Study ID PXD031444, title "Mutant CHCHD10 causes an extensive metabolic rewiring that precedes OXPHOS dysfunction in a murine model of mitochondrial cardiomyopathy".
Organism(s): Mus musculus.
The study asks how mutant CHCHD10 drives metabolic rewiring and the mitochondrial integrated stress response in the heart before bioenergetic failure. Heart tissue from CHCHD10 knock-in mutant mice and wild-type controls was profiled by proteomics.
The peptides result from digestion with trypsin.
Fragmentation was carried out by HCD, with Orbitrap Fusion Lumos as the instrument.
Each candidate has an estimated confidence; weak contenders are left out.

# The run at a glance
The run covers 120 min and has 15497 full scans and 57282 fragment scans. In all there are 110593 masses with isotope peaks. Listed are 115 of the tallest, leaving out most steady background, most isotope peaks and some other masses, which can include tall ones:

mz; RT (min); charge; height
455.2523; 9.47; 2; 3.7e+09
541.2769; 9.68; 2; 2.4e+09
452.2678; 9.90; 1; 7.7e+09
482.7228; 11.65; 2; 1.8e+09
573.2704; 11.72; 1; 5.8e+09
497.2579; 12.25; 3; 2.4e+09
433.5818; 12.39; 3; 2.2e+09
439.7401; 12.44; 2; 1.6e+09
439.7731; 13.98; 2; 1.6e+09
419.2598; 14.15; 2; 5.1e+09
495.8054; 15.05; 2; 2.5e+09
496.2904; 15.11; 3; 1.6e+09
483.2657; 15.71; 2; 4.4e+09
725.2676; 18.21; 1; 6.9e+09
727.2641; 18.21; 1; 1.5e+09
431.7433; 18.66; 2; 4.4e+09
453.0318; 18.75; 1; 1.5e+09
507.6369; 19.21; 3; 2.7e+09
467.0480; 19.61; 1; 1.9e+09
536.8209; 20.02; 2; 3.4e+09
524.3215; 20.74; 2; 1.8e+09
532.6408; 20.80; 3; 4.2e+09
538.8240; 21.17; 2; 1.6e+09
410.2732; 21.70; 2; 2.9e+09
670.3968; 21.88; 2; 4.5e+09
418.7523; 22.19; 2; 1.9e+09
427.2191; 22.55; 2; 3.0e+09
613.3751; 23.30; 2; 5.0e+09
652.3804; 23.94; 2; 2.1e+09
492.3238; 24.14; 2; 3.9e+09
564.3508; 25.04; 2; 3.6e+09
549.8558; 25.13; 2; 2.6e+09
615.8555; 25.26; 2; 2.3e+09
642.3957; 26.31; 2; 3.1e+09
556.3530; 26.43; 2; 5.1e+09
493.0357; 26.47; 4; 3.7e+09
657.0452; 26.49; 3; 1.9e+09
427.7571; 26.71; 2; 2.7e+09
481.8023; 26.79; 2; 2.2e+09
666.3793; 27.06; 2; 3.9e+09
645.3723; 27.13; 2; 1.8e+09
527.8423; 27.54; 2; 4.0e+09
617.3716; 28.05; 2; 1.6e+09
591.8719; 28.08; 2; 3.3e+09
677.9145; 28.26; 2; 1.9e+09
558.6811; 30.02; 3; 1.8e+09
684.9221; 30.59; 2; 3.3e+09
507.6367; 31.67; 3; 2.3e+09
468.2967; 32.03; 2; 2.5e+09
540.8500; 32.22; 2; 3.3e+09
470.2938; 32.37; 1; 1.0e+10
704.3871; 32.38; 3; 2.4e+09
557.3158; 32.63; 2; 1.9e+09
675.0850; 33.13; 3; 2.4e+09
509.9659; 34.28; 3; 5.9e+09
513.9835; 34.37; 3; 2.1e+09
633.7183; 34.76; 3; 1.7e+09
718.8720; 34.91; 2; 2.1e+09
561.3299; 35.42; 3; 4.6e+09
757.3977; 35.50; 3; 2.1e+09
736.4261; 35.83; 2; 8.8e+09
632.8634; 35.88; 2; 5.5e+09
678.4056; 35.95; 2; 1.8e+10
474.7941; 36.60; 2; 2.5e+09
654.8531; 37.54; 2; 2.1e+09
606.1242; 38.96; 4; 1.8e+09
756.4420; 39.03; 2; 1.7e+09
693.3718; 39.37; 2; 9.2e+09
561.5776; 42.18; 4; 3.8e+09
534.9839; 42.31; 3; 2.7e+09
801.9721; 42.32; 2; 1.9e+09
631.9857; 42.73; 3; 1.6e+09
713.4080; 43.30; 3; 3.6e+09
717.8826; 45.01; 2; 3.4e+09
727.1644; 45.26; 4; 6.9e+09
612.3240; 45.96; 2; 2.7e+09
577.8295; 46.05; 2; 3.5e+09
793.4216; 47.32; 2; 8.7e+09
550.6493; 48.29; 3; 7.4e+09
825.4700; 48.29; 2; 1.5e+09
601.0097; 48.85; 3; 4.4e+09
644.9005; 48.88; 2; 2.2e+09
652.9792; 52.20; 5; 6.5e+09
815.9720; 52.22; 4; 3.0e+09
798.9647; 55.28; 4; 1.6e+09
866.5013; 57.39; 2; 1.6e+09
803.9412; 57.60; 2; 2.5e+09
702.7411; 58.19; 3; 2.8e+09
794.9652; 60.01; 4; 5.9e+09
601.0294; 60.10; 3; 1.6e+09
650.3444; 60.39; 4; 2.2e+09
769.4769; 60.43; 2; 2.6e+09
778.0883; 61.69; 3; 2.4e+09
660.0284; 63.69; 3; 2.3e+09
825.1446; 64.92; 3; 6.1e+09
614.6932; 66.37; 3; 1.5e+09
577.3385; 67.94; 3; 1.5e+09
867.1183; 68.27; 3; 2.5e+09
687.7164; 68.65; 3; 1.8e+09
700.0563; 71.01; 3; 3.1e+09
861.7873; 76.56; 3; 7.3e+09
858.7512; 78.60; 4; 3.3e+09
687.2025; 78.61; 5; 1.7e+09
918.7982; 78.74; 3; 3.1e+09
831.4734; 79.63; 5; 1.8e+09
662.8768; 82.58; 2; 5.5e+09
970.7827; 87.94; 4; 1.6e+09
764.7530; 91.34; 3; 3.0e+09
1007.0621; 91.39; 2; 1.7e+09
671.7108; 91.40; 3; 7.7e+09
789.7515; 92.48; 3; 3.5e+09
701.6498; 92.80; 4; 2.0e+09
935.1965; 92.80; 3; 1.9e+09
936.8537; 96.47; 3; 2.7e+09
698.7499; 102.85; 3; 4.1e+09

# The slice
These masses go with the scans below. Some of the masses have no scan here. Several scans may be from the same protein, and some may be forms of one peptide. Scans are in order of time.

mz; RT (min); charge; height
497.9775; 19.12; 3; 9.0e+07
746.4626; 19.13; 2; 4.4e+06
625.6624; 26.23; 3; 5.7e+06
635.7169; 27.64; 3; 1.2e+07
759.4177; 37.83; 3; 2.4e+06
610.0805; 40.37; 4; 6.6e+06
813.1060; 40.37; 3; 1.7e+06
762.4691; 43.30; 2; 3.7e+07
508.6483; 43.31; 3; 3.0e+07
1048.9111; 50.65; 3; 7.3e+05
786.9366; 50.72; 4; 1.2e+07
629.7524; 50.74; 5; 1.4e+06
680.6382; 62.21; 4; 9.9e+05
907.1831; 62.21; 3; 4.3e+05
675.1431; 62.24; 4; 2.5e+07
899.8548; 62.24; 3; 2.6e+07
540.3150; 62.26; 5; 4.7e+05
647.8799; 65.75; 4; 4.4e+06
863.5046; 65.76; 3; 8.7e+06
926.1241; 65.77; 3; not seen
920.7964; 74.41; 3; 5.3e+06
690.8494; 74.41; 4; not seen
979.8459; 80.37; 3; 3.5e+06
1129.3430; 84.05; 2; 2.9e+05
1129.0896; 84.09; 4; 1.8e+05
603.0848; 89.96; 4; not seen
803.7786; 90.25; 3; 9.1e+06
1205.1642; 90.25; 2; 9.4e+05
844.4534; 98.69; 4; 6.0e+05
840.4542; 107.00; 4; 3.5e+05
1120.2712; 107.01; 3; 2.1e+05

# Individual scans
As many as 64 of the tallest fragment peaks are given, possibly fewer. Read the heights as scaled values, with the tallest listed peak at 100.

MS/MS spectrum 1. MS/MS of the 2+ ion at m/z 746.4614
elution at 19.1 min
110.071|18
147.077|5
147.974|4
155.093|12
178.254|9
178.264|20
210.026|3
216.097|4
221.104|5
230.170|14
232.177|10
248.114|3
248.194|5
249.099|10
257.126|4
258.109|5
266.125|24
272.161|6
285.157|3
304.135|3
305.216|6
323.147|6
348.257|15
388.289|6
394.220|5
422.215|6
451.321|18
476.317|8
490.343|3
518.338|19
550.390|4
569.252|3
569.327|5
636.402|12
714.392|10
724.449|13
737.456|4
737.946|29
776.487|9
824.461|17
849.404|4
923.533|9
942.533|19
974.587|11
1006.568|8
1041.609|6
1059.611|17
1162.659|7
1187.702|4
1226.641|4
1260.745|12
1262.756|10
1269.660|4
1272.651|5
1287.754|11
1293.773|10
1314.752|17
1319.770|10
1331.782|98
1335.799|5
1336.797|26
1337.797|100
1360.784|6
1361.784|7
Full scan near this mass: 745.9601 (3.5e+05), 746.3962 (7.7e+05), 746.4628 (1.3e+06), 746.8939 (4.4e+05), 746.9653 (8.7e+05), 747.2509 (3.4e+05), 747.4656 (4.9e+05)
Peaks accounted for: 451.321: y(1) | 550.390: y(2) | 776.487: y(4) | 974.587: y(6) | 518.338: b(2) | 942.533: b(6) | 1041.609: b(7) | 490.343: a(2) | 737.456: prec-H2O^2 | 737.946: prec-NH3^2 | 305.216: cleaved tag
Candidate: [TMTpro]-GRPTPEVK[TMTpro] [highly likely]

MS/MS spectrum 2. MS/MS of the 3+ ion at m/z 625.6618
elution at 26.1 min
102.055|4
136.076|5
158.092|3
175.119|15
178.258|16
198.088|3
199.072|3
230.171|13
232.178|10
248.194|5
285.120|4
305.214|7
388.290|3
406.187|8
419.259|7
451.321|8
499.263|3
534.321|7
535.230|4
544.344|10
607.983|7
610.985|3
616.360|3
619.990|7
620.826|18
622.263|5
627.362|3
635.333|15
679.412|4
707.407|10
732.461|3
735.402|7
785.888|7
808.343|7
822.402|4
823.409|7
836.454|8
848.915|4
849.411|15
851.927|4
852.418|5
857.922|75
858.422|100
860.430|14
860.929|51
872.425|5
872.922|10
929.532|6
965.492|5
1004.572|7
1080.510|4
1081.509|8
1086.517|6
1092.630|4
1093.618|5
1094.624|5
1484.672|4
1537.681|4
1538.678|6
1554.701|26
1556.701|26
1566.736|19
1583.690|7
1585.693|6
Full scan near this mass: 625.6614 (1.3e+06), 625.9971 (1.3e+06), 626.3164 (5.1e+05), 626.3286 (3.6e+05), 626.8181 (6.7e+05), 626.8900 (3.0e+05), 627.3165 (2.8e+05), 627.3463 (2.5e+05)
Peaks accounted for: 175.119: y(1) | 406.187: y(3) | 535.230: y(4) | 622.263: y(5) | 808.343: y(6) | 620.826: y(7)^2 | 419.259: b(1) | 635.333: b(3) | 534.321: b(4)^2 | 627.362: b(5)^2 | 735.402: b(7)^2 | 158.092: y(1)-NH3 | 619.990: prec-NH3^3 | 102.055: imm(E) | 305.214: cleaved tag
Candidate: [TMTpro]-NTDK[TMTpro]WSEC[Carbamidomethyl]AR [almost certain]

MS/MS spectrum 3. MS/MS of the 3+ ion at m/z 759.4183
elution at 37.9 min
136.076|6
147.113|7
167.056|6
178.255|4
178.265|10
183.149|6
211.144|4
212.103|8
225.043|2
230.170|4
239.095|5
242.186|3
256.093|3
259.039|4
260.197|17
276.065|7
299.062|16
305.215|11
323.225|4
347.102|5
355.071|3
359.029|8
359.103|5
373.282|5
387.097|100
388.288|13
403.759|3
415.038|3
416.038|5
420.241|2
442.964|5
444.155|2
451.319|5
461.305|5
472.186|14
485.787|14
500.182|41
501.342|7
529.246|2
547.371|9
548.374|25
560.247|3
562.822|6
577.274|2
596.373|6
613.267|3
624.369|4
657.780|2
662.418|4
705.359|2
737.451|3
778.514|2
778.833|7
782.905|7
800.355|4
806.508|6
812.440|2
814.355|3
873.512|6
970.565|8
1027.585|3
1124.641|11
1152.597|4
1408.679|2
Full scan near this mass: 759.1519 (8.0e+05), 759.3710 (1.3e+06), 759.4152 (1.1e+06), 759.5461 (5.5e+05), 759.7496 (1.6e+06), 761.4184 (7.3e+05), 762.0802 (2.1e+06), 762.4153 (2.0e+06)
Peaks accounted for: 451.319: y(1) | 548.374: y(2) | 662.418: y(3) | 873.512: y(5) | 970.565: y(6) | 485.787: y(6)^2 | 1027.585: y(7) | 1124.641: y(8) | 562.822: y(8)^2 | 347.102: b(3) | 444.155: b(4) | 1152.597: b(7) | 136.076: imm(Y) | 305.215: cleaved tag
Candidate: AC[Carbamidomethyl]DPIYK[TMTpro]PGPPNNPK[TMTpro] [almost certain]

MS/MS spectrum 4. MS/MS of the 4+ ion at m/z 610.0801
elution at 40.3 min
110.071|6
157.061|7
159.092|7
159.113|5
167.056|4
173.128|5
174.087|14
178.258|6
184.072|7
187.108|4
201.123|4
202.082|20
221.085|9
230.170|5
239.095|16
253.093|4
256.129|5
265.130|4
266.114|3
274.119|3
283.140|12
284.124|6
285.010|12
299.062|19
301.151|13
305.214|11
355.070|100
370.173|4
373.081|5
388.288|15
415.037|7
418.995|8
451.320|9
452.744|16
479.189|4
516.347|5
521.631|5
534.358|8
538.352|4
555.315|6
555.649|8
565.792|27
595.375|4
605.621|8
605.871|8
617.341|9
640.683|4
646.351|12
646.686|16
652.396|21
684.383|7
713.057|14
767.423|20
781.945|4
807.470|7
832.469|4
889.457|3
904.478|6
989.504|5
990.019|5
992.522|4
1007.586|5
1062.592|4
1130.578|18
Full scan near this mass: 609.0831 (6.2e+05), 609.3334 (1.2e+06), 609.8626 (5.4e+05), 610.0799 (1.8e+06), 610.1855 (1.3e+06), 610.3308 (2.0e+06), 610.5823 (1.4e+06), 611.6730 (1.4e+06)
Peaks accounted for: 451.320: y(1) | 538.352: y(2) | 595.375: y(3) | 652.396: y(4) | 767.423: y(5) | 904.478: y(6) | 452.744: y(6)^2 | 1130.578: y(8) | 565.792: y(8)^2 | 781.945: y(9)^2 | 521.631: y(9)^3 | 832.469: y(10)^2 | 555.315: y(10)^3 | 617.341: y(11)^3 | 646.351: y(12)^3 | 713.057: y(14)^3 | 202.082: b(2) | 301.151: b(3) | 184.072: b(2)-H2O | 283.140: b(3)-H2O | 284.124: b(3)-NH3 | 370.173: b(4)-H2O | 174.087: a(2) | 159.113: internal-SV-CO | 173.128: internal-SL-CO | 187.108: internal-SV | 201.123: internal-SL | 253.093: internal-HD | 274.119: internal-SW | 479.189: internal-PEHD | 516.347: internal-TK[TMTpro]-H2O | 534.358: internal-TK[TMTpro] | 807.470: internal-SWTK[TMTpro] | 110.071: imm(H) | 159.092: imm(W) | 305.214: cleaved tag | 555.649: y(10)^3 iso1 | 646.686: y(12)^3 iso1
Candidate: NSVSLSWTK[TMTpro]PEHDGGSK[TMTpro] [almost certain]

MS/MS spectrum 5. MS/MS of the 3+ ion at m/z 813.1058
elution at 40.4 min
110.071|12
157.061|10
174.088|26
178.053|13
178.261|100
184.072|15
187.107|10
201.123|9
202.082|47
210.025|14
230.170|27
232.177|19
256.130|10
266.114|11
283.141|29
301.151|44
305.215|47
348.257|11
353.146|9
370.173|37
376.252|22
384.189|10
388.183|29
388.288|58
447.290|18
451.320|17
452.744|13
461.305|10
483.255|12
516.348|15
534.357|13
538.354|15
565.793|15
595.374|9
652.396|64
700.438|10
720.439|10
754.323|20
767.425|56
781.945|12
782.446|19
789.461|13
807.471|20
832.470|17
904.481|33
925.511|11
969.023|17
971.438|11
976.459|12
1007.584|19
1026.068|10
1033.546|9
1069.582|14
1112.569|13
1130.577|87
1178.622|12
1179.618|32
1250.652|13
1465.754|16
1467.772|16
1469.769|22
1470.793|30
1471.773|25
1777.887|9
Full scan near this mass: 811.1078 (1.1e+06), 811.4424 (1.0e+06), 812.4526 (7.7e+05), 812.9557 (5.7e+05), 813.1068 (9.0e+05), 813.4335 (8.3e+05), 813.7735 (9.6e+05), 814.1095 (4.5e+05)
The same neutral mass as scan 4, in a different charge state and at about the same time. The peaks in common include that scan's y(4), y(5), y(6), y(6)^2, y(8), y(8)^2, y(9)^2 and y(10)^2.
Peaks accounted for: 451.320: y(1) | 538.354: y(2) | 595.374: y(3) | 652.396: y(4) | 767.425: y(5) | 904.481: y(6) | 452.744: y(6)^2 | 1130.577: y(8) | 565.793: y(8)^2 | 781.945: y(9)^2 | 832.470: y(10)^2 | 925.511: y(11)^2 | 969.023: y(12)^2 | 202.082: b(2) | 301.151: b(3) | 388.183: b(4) | 1112.569: y(8)-H2O | 184.072: b(2)-H2O | 283.141: b(3)-H2O | 370.173: b(4)-H2O | 483.255: b(5)-H2O | 174.088: a(2) | 187.107: internal-SV | 201.123: internal-SL | 516.348: internal-TK[TMTpro]-H2O | 534.357: internal-TK[TMTpro] | 720.439: internal-WTK[TMTpro] | 807.471: internal-SWTK[TMTpro] | 110.071: imm(H) | 305.215: cleaved tag | 782.446: y(9)^2 iso1
Candidate: NSVSLSWTK[TMTpro]PEHDGGSK[TMTpro] [almost certain]

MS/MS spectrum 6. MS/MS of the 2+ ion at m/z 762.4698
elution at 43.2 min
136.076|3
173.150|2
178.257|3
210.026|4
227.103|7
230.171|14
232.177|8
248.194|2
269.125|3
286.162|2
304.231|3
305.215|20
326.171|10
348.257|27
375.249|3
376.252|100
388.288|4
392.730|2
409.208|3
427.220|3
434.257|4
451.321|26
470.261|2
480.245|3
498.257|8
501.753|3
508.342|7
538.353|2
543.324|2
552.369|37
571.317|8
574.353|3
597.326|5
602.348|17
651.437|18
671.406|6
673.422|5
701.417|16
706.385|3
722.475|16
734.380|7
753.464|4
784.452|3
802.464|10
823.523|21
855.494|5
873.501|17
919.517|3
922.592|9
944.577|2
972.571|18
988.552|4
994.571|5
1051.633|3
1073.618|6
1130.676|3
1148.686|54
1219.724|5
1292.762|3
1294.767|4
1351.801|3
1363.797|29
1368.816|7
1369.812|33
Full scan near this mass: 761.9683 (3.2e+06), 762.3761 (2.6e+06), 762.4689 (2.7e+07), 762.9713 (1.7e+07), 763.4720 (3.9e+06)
Peaks accounted for: 451.321: y(1) | 552.369: y(2) | 651.437: y(3) | 722.475: y(4) | 823.523: y(5) | 922.592: y(6) | 1051.633: y(7) | 1148.686: y(8) | 376.252: b(1) | 602.348: b(3) | 701.417: b(4) | 802.464: b(5) | 873.501: b(6) | 972.571: b(7) | 1073.618: b(8) | 1130.676: y(8)-H2O | 784.452: b(5)-H2O | 855.494: b(6)-H2O | 348.257: a(1) | 574.353: a(3) | 673.422: a(4) | 944.577: a(7) | 753.464: prec-H2O^2 | 227.103: internal-PE | 326.171: internal-PEV | 427.220: internal-PEVT | 498.257: internal-PEVTA | 597.326: internal-PEVTAV | 305.215: cleaved tag
Candidate: [TMTpro]-APEVTAVTK[TMTpro] [almost certain]

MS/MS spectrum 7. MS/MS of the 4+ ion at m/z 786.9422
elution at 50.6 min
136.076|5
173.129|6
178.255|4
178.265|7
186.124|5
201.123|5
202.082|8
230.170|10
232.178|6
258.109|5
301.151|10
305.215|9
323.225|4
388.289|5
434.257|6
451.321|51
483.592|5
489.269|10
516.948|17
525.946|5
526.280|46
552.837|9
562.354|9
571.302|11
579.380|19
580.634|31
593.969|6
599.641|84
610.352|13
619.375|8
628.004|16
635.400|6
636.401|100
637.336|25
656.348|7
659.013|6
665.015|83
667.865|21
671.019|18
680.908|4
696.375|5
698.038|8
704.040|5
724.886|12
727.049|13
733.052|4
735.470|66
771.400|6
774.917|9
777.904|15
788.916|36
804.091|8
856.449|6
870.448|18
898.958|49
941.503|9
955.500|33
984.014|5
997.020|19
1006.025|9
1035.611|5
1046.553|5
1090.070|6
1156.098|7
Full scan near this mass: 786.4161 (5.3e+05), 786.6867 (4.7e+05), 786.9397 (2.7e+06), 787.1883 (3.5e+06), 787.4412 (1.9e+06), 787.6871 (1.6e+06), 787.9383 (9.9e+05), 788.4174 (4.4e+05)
Peaks accounted for: 451.321: y(1) | 579.380: y(2) | 636.401: y(3) | 735.470: y(4) | 1035.611: y(7) | 434.257: b(1) | 552.837: b(4)^2 | 610.352: b(5)^2 | 667.865: b(6)^2 | 696.375: b(7)^2 | 724.886: b(8)^2 | 483.592: b(8)^3 | 788.916: b(9)^2 | 526.280: b(9)^3 | 870.448: b(10)^2 | 580.634: b(10)^3 | 898.958: b(11)^2 | 599.641: b(11)^3 | 955.500: b(12)^2 | 637.336: b(12)^3 | 1006.025: b(13)^2 | 671.019: b(13)^3 | 704.040: b(14)^3 | 733.052: b(15)^3 | 1156.098: b(16)^2 | 804.091: b(17)^3 | 562.354: y(2)-NH3 | 619.375: y(3)-NH3 | 997.020: b(13)-H2O^2 | 1046.553: b(14)-H2O^2 | 1090.070: b(15)-H2O^2 | 173.129: internal-TV-CO | 201.123: internal-TV | 202.082: internal-SN | 301.151: internal-VSN | 136.076: imm(Y) | 305.215: cleaved tag
Candidate: [TMTpro]-ETHK[TMTpro]DDGGQYGITVSNVVGQK[TMTpro] [highly likely]

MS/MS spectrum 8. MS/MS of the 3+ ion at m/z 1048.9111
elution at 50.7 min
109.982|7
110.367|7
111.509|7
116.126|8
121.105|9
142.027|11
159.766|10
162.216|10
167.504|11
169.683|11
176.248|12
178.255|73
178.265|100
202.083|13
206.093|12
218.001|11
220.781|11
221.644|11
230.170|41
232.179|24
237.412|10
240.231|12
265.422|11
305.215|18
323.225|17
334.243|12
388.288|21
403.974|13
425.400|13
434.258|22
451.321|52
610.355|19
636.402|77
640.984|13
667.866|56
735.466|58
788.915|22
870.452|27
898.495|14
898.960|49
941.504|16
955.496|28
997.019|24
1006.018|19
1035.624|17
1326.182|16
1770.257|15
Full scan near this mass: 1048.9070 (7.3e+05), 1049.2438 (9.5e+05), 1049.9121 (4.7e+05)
Same neutral mass as scan 7, in a different charge state and at about the same time. Recurring here: scan 7's b(10)^2, b(11)^2, b(12)^2, b(13)^2, y(1), y(3), y(4) and y(7).
Peaks accounted for: 451.321: y(1) | 636.402: y(3) | 735.466: y(4) | 1035.624: y(7) | 434.258: b(1) | 610.355: b(5)^2 | 667.866: b(6)^2 | 788.915: b(9)^2 | 870.452: b(10)^2 | 898.960: b(11)^2 | 955.496: b(12)^2 | 1006.018: b(13)^2 | 997.019: b(13)-H2O^2 | 202.083: internal-SN | 305.215: cleaved tag
Candidate: [TMTpro]-ETHK[TMTpro]DDGGQYGITVSNVVGQK[TMTpro] [almost certain]

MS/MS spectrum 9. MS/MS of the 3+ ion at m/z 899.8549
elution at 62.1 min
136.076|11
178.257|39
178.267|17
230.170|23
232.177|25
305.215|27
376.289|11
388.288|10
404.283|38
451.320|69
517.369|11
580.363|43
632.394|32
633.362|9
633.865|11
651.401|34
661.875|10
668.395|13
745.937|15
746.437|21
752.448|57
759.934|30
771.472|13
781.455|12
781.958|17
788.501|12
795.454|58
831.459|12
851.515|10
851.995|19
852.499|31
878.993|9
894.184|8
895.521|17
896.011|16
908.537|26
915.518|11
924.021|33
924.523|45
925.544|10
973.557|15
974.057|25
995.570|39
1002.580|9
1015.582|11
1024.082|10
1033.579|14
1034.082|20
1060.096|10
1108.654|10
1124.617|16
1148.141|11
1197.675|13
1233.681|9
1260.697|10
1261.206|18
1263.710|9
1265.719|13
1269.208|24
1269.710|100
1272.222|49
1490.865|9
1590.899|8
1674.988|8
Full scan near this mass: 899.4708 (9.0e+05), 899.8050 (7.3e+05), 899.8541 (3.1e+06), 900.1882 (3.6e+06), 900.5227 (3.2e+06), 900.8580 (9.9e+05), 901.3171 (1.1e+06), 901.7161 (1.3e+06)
Peaks accounted for: 451.320: y(1) | 580.363: y(2) | 651.401: y(3) | 752.448: y(4) | 851.515: y(5) | 908.537: y(6) | 995.570: y(7) | 1108.654: y(8) | 1033.579: y(18)^2 | 404.283: b(1) | 517.369: b(2) | 632.394: b(3) | 788.501: b(4) | 1265.719: b(9) | 633.362: b(9)^2 | 661.875: b(10)^2 | 759.934: b(12)^2 | 795.454: b(13)^2 | 851.995: b(14)^2 | 924.021: b(16)^2 | 973.557: b(17)^2 | 1024.082: b(18)^2 | 771.472: b(4)-NH3 | 925.544: b(6)-NH3 | 376.289: a(1) | 894.184: prec-NH3^3 | 305.215: cleaved tag | 633.865: b(9)^2 iso1 | 852.499: b(14)^2 iso1 | 924.523: b(16)^2 iso1 | 974.057: b(17)^2 iso1 | 1034.082: y(18)^2 iso1
Candidate: [TMTpro]-VLDRPGPPEGPVAISGVTAEK[TMTpro] [almost certain]

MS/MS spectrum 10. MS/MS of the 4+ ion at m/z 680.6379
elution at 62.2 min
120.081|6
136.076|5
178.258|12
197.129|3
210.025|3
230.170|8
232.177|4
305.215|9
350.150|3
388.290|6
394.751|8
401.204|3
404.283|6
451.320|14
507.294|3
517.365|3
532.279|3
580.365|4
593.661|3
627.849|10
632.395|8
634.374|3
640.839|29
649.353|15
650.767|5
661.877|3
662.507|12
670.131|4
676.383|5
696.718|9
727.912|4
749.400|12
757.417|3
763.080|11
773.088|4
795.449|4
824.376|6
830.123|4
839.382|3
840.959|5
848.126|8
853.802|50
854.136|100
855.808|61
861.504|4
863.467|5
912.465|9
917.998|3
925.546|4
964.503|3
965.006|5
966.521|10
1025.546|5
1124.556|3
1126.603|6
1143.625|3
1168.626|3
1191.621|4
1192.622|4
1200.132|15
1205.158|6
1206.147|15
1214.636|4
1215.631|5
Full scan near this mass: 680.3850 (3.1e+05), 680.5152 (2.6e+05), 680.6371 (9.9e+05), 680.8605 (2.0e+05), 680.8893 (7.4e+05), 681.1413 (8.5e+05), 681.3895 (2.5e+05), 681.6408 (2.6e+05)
Relative to scan 9, this peptide measures about 21.98 Da heavier. Shared peaks include scan 9's b(1), b(2), b(3), b(10)^2, b(13)^2 and y(1).
Peaks accounted for: 451.320: y(1) | 727.912: y(12)^2 | 840.959: y(14)^2 | 917.998: y(16)^2 | 966.521: y(17)^2 | 696.718: y(18)^3 | 404.283: b(1) | 517.365: b(2) | 632.395: b(3) | 394.751: b(4)^2 | 661.877: b(10)^2 | 795.449: b(13)^2 | 925.546: b(6)-NH3 | 1126.603: b(20)-NH3^2 | 676.383: prec-NH3^4 | 305.215: cleaved tag
Candidate: [TMTpro]-VLDRPGPPEGPVAISGVTAEK[TMTpro] + a sodium ion in place of a proton (+21.982 Da) (site open) [highly likely]

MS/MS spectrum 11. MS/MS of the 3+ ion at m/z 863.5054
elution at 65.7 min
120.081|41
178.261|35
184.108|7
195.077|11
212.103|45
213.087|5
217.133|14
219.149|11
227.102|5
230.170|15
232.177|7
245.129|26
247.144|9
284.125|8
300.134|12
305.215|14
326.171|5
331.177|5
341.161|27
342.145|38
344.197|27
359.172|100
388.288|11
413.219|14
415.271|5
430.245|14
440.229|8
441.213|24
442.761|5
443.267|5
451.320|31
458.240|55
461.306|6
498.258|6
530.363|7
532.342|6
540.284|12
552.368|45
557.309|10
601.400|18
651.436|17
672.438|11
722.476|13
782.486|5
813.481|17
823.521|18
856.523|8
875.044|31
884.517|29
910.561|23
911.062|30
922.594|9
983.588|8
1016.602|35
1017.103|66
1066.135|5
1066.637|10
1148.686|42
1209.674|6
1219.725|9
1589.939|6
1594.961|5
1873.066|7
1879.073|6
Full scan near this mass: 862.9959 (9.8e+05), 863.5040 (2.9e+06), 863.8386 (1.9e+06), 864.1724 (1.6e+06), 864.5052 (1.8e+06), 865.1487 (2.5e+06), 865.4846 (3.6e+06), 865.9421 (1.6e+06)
Against scan 6, this peptide measures about 1064.57 Da heavier. The peaks in common include that scan's y(1), y(2), y(3), y(4), y(5), y(6) and y(8).
Peaks accounted for: 451.320: y(1) | 552.368: y(2) | 651.436: y(3) | 722.476: y(4) | 823.521: y(5) | 922.594: y(6) | 1148.686: y(8) | 1219.725: y(9) | 875.044: y(11)^2 | 910.561: y(12)^2 | 1016.602: y(14)^2 | 1066.135: y(15)^2 | 212.103: b(2) | 359.172: b(3) | 458.240: b(4) | 557.309: b(5) | 195.077: b(2)-NH3 | 341.161: b(3)-H2O | 342.145: b(3)-NH3 | 440.229: b(4)-H2O | 441.213: b(4)-NH3 | 540.284: b(5)-NH3 | 184.108: a(2) | 331.177: a(3) | 430.245: a(4) | 213.087: internal-PD | 217.133: internal-PF-CO | 219.149: internal-FV-CO | 227.102: internal-PE | 245.129: internal-PF | 247.144: internal-FV | 284.125: internal-PDA | 326.171: internal-PEV | 344.197: internal-PFV | 443.267: internal-PFVV | 498.258: internal-PEVTA | 530.363: internal-PK[TMTpro] | 601.400: internal-APK[TMTpro] | 672.438: internal-APK[TMTpro]A | 813.481: internal-PDAPK[TMTpro] | 884.517: internal-PDAPK[TMTpro]A | 120.081: imm(F) | 305.215: cleaved tag | 911.062: y(12)^2 iso1 | 1017.103: y(14)^2 iso1 | 1066.637: y(15)^2 iso1
Candidate: NPFVVPDAPK[TMTpro]APEVTAVTK[TMTpro] [almost certain]

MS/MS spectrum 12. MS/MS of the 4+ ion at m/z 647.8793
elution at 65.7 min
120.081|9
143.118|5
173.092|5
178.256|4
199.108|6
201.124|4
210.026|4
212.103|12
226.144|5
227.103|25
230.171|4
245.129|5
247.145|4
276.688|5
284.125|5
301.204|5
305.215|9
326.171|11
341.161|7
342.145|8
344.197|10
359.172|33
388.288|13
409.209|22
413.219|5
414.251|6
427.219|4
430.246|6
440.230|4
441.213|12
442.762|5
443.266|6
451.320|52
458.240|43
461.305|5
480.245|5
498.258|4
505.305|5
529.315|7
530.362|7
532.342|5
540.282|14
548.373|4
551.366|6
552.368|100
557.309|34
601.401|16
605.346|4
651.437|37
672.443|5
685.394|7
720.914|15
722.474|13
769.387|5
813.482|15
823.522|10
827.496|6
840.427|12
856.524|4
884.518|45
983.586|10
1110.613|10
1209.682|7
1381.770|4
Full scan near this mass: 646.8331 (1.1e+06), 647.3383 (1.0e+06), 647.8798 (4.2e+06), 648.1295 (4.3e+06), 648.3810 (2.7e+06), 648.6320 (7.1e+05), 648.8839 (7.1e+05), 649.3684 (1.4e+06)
The same neutral mass as scan 11, at another charge and at about the same time. Recurring here: scan 11's b(3), b(4), b(5), y(1), y(2), y(3), y(4) and y(5).
Peaks accounted for: 451.320: y(1) | 552.368: y(2) | 276.688: y(2)^2 | 651.437: y(3) | 722.474: y(4) | 823.522: y(5) | 212.103: b(2) | 359.172: b(3) | 458.240: b(4) | 557.309: b(5) | 769.387: b(7) | 840.427: b(8) | 685.394: b(10)^2 | 720.914: b(11)^2 | 341.161: b(3)-H2O | 342.145: b(3)-NH3 | 440.230: b(4)-H2O | 441.213: b(4)-NH3 | 540.282: b(5)-NH3 | 430.246: a(4) | 529.315: a(5) | 173.092: internal-TA | 199.108: internal-PE-CO | 201.124: internal-VT | 227.103: internal-PE | 245.129: internal-PF | 247.145: internal-FV | 284.125: internal-PDA | 326.171: internal-PEV | 344.197: internal-PFV | 427.219: internal-PEVT | 443.266: internal-PFVV | 498.258: internal-PEVTA | 530.362: internal-PK[TMTpro] | 601.401: internal-APK[TMTpro] | 813.482: internal-PDAPK[TMTpro] | 827.496: internal-PK[TMTpro]APE | 884.518: internal-PDAPK[TMTpro]A | 120.081: imm(F) | 305.215: cleaved tag
Candidate: NPFVVPDAPK[TMTpro]APEVTAVTK[TMTpro] [almost certain]

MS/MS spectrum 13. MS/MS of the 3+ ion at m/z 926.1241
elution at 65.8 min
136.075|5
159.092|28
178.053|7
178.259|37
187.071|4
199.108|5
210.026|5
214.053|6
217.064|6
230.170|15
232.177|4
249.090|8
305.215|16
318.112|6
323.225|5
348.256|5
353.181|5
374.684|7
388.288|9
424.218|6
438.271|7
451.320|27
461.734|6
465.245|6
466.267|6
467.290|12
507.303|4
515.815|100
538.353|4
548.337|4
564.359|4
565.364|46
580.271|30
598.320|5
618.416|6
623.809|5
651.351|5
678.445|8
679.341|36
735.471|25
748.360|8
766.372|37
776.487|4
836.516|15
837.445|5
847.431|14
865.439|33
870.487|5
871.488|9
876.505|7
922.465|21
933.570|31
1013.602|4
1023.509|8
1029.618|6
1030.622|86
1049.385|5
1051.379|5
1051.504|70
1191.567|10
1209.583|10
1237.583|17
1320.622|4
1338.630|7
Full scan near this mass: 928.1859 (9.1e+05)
Peaks accounted for: 451.320: y(1) | 565.364: y(2) | 678.445: y(3) | 735.471: y(4) | 836.516: y(5) | 933.570: y(6) | 467.290: y(6)^2 | 1030.622: y(7) | 515.815: y(7)^2 | 465.245: b(1) | 580.271: b(2) | 679.341: b(3) | 766.372: b(4) | 865.439: b(5) | 922.465: b(6) | 1051.504: b(7) | 1237.583: b(8) | 1338.630: b(9) | 548.337: y(2)-NH3 | 1013.602: y(7)-NH3 | 507.303: y(7)-NH3^2 | 748.360: b(4)-H2O | 847.431: b(5)-H2O | 1320.622: b(9)-H2O | 651.351: a(3) | 837.445: a(5) | 1023.509: a(7) | 1209.583: a(8) | 187.071: internal-GE | 199.108: internal-TP | 249.090: internal-TM[Oxidation] | 353.181: internal-PPTG | 466.267: internal-PPTGI | 159.092: imm(W) | 305.215: cleaved tag
Candidate: [TMTpro]-C[Carbamidomethyl]DVSVGEWTM[Oxidation]C[Carbamidomethyl]TPPTGINK[TMTpro] [almost certain]

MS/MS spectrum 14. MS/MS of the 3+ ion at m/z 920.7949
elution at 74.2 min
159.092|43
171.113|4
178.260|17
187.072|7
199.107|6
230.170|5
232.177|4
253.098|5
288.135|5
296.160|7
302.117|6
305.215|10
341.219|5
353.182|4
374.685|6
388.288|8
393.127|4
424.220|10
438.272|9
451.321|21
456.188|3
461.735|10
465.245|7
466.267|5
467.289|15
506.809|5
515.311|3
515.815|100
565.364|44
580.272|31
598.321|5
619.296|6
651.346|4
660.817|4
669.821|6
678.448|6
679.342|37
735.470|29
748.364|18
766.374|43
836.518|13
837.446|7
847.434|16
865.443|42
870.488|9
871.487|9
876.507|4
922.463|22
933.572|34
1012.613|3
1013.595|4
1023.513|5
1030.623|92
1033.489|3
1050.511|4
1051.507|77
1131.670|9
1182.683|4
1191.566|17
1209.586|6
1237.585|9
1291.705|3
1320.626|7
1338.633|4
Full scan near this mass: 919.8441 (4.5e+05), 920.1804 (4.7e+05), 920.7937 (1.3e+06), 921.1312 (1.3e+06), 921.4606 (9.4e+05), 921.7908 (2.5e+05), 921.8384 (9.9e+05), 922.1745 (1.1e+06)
Compared with scan 13, the neutral mass is about 15.99 Da lighter. The peaks in common include that scan's y(2), y(3), y(4), y(5), y(6), y(6)^2, y(7) and y(7)^2.
Peaks accounted for: 451.321: y(1) | 565.364: y(2) | 678.448: y(3) | 735.470: y(4) | 836.518: y(5) | 933.572: y(6) | 467.289: y(6)^2 | 1030.623: y(7) | 515.815: y(7)^2 | 1131.670: y(8) | 1291.705: y(9) | 465.245: b(1) | 580.272: b(2) | 679.342: b(3) | 766.374: b(4) | 865.443: b(5) | 922.463: b(6) | 1051.507: b(7) | 1237.585: b(8) | 1338.633: b(9) | 1012.613: y(7)-H2O | 1013.595: y(7)-NH3 | 506.809: y(7)-H2O^2 | 748.364: b(4)-H2O | 847.434: b(5)-H2O | 1033.489: b(7)-H2O | 1320.626: b(9)-H2O | 651.346: a(3) | 837.446: a(5) | 1023.513: a(7) | 1209.586: a(8) | 171.113: internal-GI | 187.072: internal-GE | 199.107: internal-TP | 288.135: internal-WT | 296.160: internal-TPP | 353.182: internal-PPTG | 393.127: internal-TMC[Carbamidomethyl] | 456.188: internal-C[Carbamidomethyl]TPP | 466.267: internal-PPTGI | 159.092: imm(W) | 305.215: cleaved tag
Candidate: [TMTpro]-C[Carbamidomethyl]DVSVGEWTMC[Carbamidomethyl]TPPTGINK[TMTpro] [almost certain]

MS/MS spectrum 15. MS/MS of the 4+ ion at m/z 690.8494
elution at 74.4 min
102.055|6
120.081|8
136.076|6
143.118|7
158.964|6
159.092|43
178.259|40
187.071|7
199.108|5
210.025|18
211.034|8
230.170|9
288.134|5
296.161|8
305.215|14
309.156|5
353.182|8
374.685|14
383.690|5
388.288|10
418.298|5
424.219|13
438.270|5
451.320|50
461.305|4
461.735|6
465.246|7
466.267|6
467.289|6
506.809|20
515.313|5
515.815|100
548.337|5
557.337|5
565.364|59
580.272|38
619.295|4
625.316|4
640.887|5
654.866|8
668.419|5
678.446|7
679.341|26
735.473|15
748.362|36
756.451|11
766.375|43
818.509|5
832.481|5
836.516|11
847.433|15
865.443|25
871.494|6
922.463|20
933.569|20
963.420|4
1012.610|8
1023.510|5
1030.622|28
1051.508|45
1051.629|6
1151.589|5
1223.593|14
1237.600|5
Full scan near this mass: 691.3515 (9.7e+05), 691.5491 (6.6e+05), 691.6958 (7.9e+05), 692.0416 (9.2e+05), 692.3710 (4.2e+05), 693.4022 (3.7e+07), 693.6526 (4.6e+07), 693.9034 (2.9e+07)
Same neutral mass as scan 14, in a different charge state and at about the same time. Recurring here: scan 14's y(2), y(3), y(4), y(5), y(6), y(6)^2, y(7) and y(7)^2.
Peaks accounted for: 451.320: y(1) | 565.364: y(2) | 678.446: y(3) | 735.473: y(4) | 836.516: y(5) | 933.569: y(6) | 467.289: y(6)^2 | 1030.622: y(7) | 515.815: y(7)^2 | 465.246: b(1) | 580.272: b(2) | 679.341: b(3) | 766.375: b(4) | 865.443: b(5) | 922.463: b(6) | 1051.508: b(7) | 548.337: y(2)-NH3 | 818.509: y(5)-H2O | 1012.610: y(7)-H2O | 506.809: y(7)-H2O^2 | 557.337: y(8)-H2O^2 | 748.362: b(4)-H2O | 847.433: b(5)-H2O | 1023.510: a(7) | 187.071: internal-GE | 199.108: internal-TP | 288.134: internal-WT | 296.161: internal-TPP | 353.182: internal-PPTG | 466.267: internal-PPTGI | 102.055: imm(E) | 159.092: imm(W) | 305.215: cleaved tag
Candidate: [TMTpro]-C[Carbamidomethyl]DVSVGEWTMC[Carbamidomethyl]TPPTGINK[TMTpro] [almost certain]

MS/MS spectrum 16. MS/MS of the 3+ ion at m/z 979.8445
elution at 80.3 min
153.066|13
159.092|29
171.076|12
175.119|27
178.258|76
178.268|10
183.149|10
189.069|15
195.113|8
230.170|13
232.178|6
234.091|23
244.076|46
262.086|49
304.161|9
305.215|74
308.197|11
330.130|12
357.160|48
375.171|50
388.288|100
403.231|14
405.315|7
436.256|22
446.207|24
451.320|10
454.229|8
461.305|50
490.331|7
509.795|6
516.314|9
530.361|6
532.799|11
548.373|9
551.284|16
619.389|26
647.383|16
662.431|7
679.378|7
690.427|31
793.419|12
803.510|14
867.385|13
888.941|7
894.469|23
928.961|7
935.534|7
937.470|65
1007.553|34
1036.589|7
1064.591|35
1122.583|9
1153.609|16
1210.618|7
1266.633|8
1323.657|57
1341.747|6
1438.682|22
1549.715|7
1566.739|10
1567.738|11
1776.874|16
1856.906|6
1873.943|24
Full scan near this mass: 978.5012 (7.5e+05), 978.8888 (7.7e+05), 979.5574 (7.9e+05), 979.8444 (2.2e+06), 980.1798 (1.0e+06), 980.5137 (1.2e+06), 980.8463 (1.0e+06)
Peaks accounted for: 175.119: y(1) | 304.161: y(2) | 403.231: y(3) | 516.314: y(4) | 679.378: y(5) | 793.419: y(6) | 894.469: y(7) | 1007.553: y(8) | 1122.583: y(9) | 1266.633: y(11) | 1323.657: y(12) | 1438.682: y(13) | 1566.739: y(14) | 1776.874: y(16) | 888.941: y(16)^2 | 1873.943: y(17) | 937.470: y(17)^2 | 262.086: b(2) | 375.171: b(3) | 446.207: b(4) | 1064.591: b(6) | 532.799: b(6)^2 | 1549.715: y(14)-NH3 | 1856.906: y(17)-NH3 | 928.961: y(17)-NH3^2 | 244.076: b(2)-H2O | 357.160: b(3)-H2O | 234.091: a(2) | 1036.589: a(6) | 195.113: internal-PP | 308.197: internal-PPL | 436.256: internal-PPLQ | 454.229: internal-PLQD | 530.361: internal-K[TMTpro]P | 551.284: internal-PPLQD | 619.389: internal-WK[TMTpro] | 690.427: internal-AWK[TMTpro] | 803.510: internal-LAWK[TMTpro] | 159.092: imm(W) | 305.215: cleaved tag | 1567.738: y(14) iso1
Candidate: C[Carbamidomethyl]TLAWK[TMTpro]PPLQDGGSDITNYIVER [almost certain]

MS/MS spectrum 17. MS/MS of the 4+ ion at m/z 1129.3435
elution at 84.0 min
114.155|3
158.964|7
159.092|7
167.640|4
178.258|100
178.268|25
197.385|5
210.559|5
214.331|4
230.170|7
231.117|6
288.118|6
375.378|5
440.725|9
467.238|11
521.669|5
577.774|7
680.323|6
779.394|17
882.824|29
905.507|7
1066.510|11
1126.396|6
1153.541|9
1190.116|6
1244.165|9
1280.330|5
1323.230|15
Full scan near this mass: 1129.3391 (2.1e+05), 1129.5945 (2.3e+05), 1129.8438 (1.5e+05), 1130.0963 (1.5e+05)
Peaks accounted for: 1323.230: y(18)^2 | 680.323: b(3) | 779.394: b(4) | 1066.510: b(7) | 1153.541: b(8) | 159.092: imm(W)
Candidate: [TMTpro]-MDEVTADSVTLSWEPPK[TMTpro]YDGGSSINNYIVEK[TMTpro]R via the M+1 peak [about even]

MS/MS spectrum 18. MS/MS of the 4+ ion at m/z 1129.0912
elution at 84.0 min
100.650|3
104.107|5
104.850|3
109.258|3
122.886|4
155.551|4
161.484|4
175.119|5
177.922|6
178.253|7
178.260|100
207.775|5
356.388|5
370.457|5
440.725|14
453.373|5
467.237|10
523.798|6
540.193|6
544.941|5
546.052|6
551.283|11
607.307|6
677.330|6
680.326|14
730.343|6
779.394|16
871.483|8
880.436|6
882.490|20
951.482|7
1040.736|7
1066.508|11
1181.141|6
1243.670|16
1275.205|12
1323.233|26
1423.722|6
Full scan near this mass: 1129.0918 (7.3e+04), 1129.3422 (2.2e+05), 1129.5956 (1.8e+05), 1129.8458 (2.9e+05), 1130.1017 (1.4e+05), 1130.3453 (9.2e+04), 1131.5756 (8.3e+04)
Peaks accounted for: 175.119: y(1) | 1323.233: y(18)^2 | 882.490: y(18)^3 | 551.283: b(2) | 680.326: b(3) | 779.394: b(4) | 880.436: b(5) | 951.482: b(6) | 1066.508: b(7)
Candidate: [TMTpro]-MDEVTADSVTLSWEPPK[TMTpro]YDGGSSINNYIVEK[TMTpro]R [highly likely]

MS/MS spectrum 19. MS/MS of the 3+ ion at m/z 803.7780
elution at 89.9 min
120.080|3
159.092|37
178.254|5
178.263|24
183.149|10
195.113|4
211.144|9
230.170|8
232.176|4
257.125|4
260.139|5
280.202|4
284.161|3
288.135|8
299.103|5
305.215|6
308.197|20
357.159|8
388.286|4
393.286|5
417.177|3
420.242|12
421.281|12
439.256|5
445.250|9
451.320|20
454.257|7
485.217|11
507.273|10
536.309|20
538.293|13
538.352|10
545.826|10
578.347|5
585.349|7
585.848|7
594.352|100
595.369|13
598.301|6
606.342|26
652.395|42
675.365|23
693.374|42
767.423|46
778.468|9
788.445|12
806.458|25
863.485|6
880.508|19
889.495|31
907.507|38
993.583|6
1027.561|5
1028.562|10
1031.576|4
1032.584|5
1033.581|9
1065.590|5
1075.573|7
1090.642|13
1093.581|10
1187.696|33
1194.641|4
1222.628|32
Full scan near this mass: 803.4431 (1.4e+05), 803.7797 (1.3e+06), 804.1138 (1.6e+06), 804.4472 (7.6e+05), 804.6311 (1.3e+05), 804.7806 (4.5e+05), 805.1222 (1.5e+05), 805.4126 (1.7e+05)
Peaks accounted for: 451.320: y(1) | 538.352: y(2) | 595.369: y(3) | 652.395: y(4) | 767.423: y(5) | 880.508: y(6) | 993.583: y(7) | 1090.642: y(8) | 545.826: y(8)^2 | 1187.696: y(9) | 594.352: y(9)^2 | 420.242: b(1) | 507.273: b(2) | 606.342: b(3) | 693.374: b(4) | 806.458: b(5) | 907.507: b(6) | 1093.581: b(7) | 1222.628: b(8) | 863.485: y(6)-NH3 | 585.349: y(9)-H2O^2 | 675.365: b(4)-H2O | 788.445: b(5)-H2O | 889.495: b(6)-H2O | 1075.573: b(7)-H2O | 578.347: a(3) | 778.468: a(5) | 1065.590: a(7) | 1194.641: a(8) | 183.149: internal-PL-CO | 195.113: internal-PP | 211.144: internal-PL | 260.139: internal-TW-CO | 288.135: internal-TW | 308.197: internal-PPL | 417.177: internal-TWE | 421.281: internal-PPLL | 439.256: internal-PLLD | 536.309: internal-PPLLD | 159.092: imm(W) | 305.215: cleaved tag | 585.848: y(9)-H2O^2 iso1
Candidate: [TMTpro]-DSVSITWEPPLLDGGSK[TMTpro] [almost certain]

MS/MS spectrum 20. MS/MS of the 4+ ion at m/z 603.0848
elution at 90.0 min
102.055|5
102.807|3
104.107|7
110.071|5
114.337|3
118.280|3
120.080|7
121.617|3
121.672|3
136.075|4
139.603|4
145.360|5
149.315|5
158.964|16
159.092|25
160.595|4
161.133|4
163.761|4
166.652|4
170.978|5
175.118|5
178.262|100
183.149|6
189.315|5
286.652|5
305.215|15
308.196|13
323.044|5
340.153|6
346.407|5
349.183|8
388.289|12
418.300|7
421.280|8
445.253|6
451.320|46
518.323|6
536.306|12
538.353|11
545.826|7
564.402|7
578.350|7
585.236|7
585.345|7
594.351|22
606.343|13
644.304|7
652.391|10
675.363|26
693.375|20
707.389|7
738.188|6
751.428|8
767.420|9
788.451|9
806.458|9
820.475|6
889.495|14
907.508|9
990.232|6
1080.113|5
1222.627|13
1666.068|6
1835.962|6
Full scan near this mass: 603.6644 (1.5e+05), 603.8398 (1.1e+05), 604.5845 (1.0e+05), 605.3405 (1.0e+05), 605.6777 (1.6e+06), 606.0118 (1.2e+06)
The same neutral mass as scan 19, in a different charge state and at about the same time. Shared peaks include that scan's b(6), b(8), y(1), y(2), y(4), y(5), y(8)^2 and y(9)^2.
Peaks accounted for: 451.320: y(1) | 538.353: y(2) | 652.391: y(4) | 767.420: y(5) | 545.826: y(8)^2 | 594.351: y(9)^2 | 606.343: b(3) | 693.375: b(4) | 806.458: b(5) | 907.508: b(6) | 1222.627: b(8) | 585.345: y(9)-H2O^2 | 675.363: b(4)-H2O | 788.451: b(5)-H2O | 889.495: b(6)-H2O | 578.350: a(3) | 308.196: internal-PPL | 421.280: internal-PPLL | 536.306: internal-PPLLD | 102.055: imm(E) | 159.092: imm(W) | 305.215: cleaved tag
Candidate: [TMTpro]-DSVSITWEPPLLDGGSK[TMTpro] [almost certain]

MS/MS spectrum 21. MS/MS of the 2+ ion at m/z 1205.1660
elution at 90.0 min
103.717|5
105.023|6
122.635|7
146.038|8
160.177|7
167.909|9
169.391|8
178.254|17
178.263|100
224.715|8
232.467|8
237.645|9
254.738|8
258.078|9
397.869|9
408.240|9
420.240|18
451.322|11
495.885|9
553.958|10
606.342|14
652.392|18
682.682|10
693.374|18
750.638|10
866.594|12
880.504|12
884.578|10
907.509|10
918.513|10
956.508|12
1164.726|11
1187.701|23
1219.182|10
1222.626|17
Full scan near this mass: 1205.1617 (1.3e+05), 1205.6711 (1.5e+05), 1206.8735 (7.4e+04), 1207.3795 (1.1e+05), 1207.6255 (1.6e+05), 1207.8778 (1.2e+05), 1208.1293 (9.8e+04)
Same neutral mass as scan 19, in a different charge state and at about the same time. The peaks in common include scan 19's b(3), b(4), b(6), b(8), y(1), y(4), y(6) and y(9).
Peaks accounted for: 451.322: y(1) | 652.392: y(4) | 880.504: y(6) | 1187.701: y(9) | 420.240: b(1) | 606.342: b(3) | 693.374: b(4) | 907.509: b(6) | 1222.626: b(8)
Candidate: [TMTpro]-DSVSITWEPPLLDGGSK[TMTpro] [almost certain]

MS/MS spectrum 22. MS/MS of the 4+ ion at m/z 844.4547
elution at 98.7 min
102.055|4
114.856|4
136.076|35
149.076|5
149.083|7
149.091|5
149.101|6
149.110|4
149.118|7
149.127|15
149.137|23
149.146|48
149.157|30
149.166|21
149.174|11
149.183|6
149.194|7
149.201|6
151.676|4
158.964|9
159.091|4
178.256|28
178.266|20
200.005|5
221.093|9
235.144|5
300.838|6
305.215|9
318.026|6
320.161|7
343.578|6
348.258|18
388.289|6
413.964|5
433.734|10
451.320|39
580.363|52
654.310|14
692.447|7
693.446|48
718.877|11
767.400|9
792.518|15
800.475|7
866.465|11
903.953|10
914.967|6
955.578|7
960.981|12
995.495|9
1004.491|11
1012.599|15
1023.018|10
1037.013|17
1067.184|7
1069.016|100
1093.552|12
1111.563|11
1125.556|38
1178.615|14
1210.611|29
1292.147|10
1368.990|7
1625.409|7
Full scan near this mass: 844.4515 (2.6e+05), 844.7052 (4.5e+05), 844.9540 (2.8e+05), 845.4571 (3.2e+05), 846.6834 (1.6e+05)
Peaks accounted for: 451.320: y(1) | 580.363: y(2) | 693.446: y(3) | 792.518: y(4) | 955.578: y(5) | 1012.599: y(6) | 654.310: b(3) | 767.400: b(4) | 866.465: b(5) | 718.877: b(9)^2 | 903.953: b(13)^2 | 960.981: b(15)^2 | 1004.491: b(16)^2 | 1069.016: b(17)^2 | 1125.556: b(18)^2 | 1210.611: b(20)^2 | 1292.147: b(21)^2 | 995.495: b(16)-H2O^2 | 221.093: internal-GY | 320.161: internal-GYV | 102.055: imm(E) | 136.076: imm(Y) | 159.091: imm(W) | 305.215: cleaved tag
Candidate: [TMTpro]-DSM[Oxidation]IVVWERPASDGGSEILGYVLEK[TMTpro] [almost certain]

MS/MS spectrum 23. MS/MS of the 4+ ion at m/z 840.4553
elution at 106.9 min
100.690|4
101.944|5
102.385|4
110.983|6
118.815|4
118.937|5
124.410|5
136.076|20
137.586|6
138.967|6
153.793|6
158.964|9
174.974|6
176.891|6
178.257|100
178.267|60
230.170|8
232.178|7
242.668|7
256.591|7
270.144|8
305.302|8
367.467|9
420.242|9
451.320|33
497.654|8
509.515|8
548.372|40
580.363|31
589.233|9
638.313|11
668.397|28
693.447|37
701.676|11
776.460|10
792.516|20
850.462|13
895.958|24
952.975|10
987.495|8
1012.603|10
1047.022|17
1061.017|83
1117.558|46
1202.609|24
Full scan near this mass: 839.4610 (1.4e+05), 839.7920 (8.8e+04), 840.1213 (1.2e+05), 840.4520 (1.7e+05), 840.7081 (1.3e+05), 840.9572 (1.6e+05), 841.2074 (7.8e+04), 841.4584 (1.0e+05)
Compared with scan 22, the neutral mass is about 16.00 Da lighter. Recurring here: that scan's y(1), y(2), y(3), y(4) and y(6). Moved by the same mass, divided by the ion's charge: scan 22's b(3) to 638.313, b(5) to 850.462, b(13)^2 to 895.958, b(15)^2 to 952.975, b(17)^2 to 1061.017.
Peaks accounted for: 451.320: y(1) | 580.363: y(2) | 693.447: y(3) | 792.516: y(4) | 1012.603: y(6) | 420.242: b(1) | 638.313: b(3) | 850.462: b(5) | 895.958: b(13)^2 | 952.975: b(15)^2 | 1061.017: b(17)^2 | 1117.558: b(18)^2 | 1202.609: b(20)^2 | 987.495: b(16)-H2O^2 | 136.076: imm(Y)
Candidate: [TMTpro]-DSMIVVWERPASDGGSEILGYVLEK[TMTpro] [almost certain]

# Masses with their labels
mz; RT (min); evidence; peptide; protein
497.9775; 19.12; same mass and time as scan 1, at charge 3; [TMTpro]-GRPTPEVK[TMTpro]; Ttn
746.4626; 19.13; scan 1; [TMTpro]-GRPTPEVK[TMTpro]; Ttn
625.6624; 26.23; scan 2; [TMTpro]-NTDK[TMTpro]WSEC[Carbamidomethyl]AR; Ttn
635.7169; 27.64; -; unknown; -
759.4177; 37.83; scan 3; AC[Carbamidomethyl]DPIYK[TMTpro]PGPPNNPK[TMTpro]; Ttn
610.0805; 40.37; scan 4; NSVSLSWTK[TMTpro]PEHDGGSK[TMTpro]; Ttn
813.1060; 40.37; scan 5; NSVSLSWTK[TMTpro]PEHDGGSK[TMTpro]; Ttn
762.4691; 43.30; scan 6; [TMTpro]-APEVTAVTK[TMTpro]; Ttn
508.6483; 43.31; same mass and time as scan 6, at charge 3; [TMTpro]-APEVTAVTK[TMTpro]; Ttn
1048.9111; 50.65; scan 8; [TMTpro]-ETHK[TMTpro]DDGGQYGITVSNVVGQK[TMTpro]; Ttn
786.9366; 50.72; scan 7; [TMTpro]-ETHK[TMTpro]DDGGQYGITVSNVVGQK[TMTpro]; Ttn
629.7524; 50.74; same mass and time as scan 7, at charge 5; [TMTpro]-ETHK[TMTpro]DDGGQYGITVSNVVGQK[TMTpro]; Ttn
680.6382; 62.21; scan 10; [TMTpro]-VLDRPGPPEGPVAISGVTAEK[TMTpro] + a sodium ion in place of a proton (+21.982 Da) (site open); Ttn
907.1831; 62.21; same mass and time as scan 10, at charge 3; [TMTpro]-VLDRPGPPEGPVAISGVTAEK[TMTpro] with a sodium ion in place of a proton (+21.982 Da) (unlocalised); Ttn
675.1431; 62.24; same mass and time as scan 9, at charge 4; [TMTpro]-VLDRPGPPEGPVAISGVTAEK[TMTpro]; Ttn
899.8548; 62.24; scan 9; [TMTpro]-VLDRPGPPEGPVAISGVTAEK[TMTpro]; Ttn
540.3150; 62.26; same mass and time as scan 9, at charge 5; [TMTpro]-VLDRPGPPEGPVAISGVTAEK[TMTpro]; Ttn
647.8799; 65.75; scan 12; NPFVVPDAPK[TMTpro]APEVTAVTK[TMTpro]; Ttn
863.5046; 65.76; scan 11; NPFVVPDAPK[TMTpro]APEVTAVTK[TMTpro]; Ttn
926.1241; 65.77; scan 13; [TMTpro]-C[Carbamidomethyl]DVSVGEWTM[Oxidation]C[Carbamidomethyl]TPPTGINK[TMTpro]; Ttn
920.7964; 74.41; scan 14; [TMTpro]-C[Carbamidomethyl]DVSVGEWTMC[Carbamidomethyl]TPPTGINK[TMTpro]; Ttn
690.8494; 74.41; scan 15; [TMTpro]-C[Carbamidomethyl]DVSVGEWTMC[Carbamidomethyl]TPPTGINK[TMTpro]; Ttn
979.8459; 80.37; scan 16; C[Carbamidomethyl]TLAWK[TMTpro]PPLQDGGSDITNYIVER; Ttn
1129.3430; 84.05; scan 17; [TMTpro]-MDEVTADSVTLSWEPPK[TMTpro]YDGGSSINNYIVEK[TMTpro]R via the M+1 peak (uncertain); Ttn, if the peptide is right
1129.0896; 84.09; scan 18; [TMTpro]-MDEVTADSVTLSWEPPK[TMTpro]YDGGSSINNYIVEK[TMTpro]R; Ttn
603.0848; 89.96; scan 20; [TMTpro]-DSVSITWEPPLLDGGSK[TMTpro]; Ttn
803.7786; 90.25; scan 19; [TMTpro]-DSVSITWEPPLLDGGSK[TMTpro]; Ttn
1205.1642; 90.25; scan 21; [TMTpro]-DSVSITWEPPLLDGGSK[TMTpro]; Ttn
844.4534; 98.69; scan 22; [TMTpro]-DSM[Oxidation]IVVWERPASDGGSEILGYVLEK[TMTpro]; Ttn
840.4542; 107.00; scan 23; [TMTpro]-DSMIVVWERPASDGGSEILGYVLEK[TMTpro]; Ttn
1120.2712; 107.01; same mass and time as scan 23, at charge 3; [TMTpro]-DSMIVVWERPASDGGSEILGYVLEK[TMTpro]; Ttn

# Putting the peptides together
- Scans 1, 2, 3, 4, 5, 6, 7, 8, 9, 10, 11, 12, 13, 14, 15, 16, 18, 19, 20, 21, 22 and 23: 13 peptides of Titin (Ttn, A2ASS6). These scans cover residues 24039-24070, 24422-24465, 24521-24564, 24620-24634, 24666-24684, 24757-24764, 24837-24853, 24934-24950, 24962-24971 and 25080-25100 of its 35213 residues. Scan 17 may belong here too.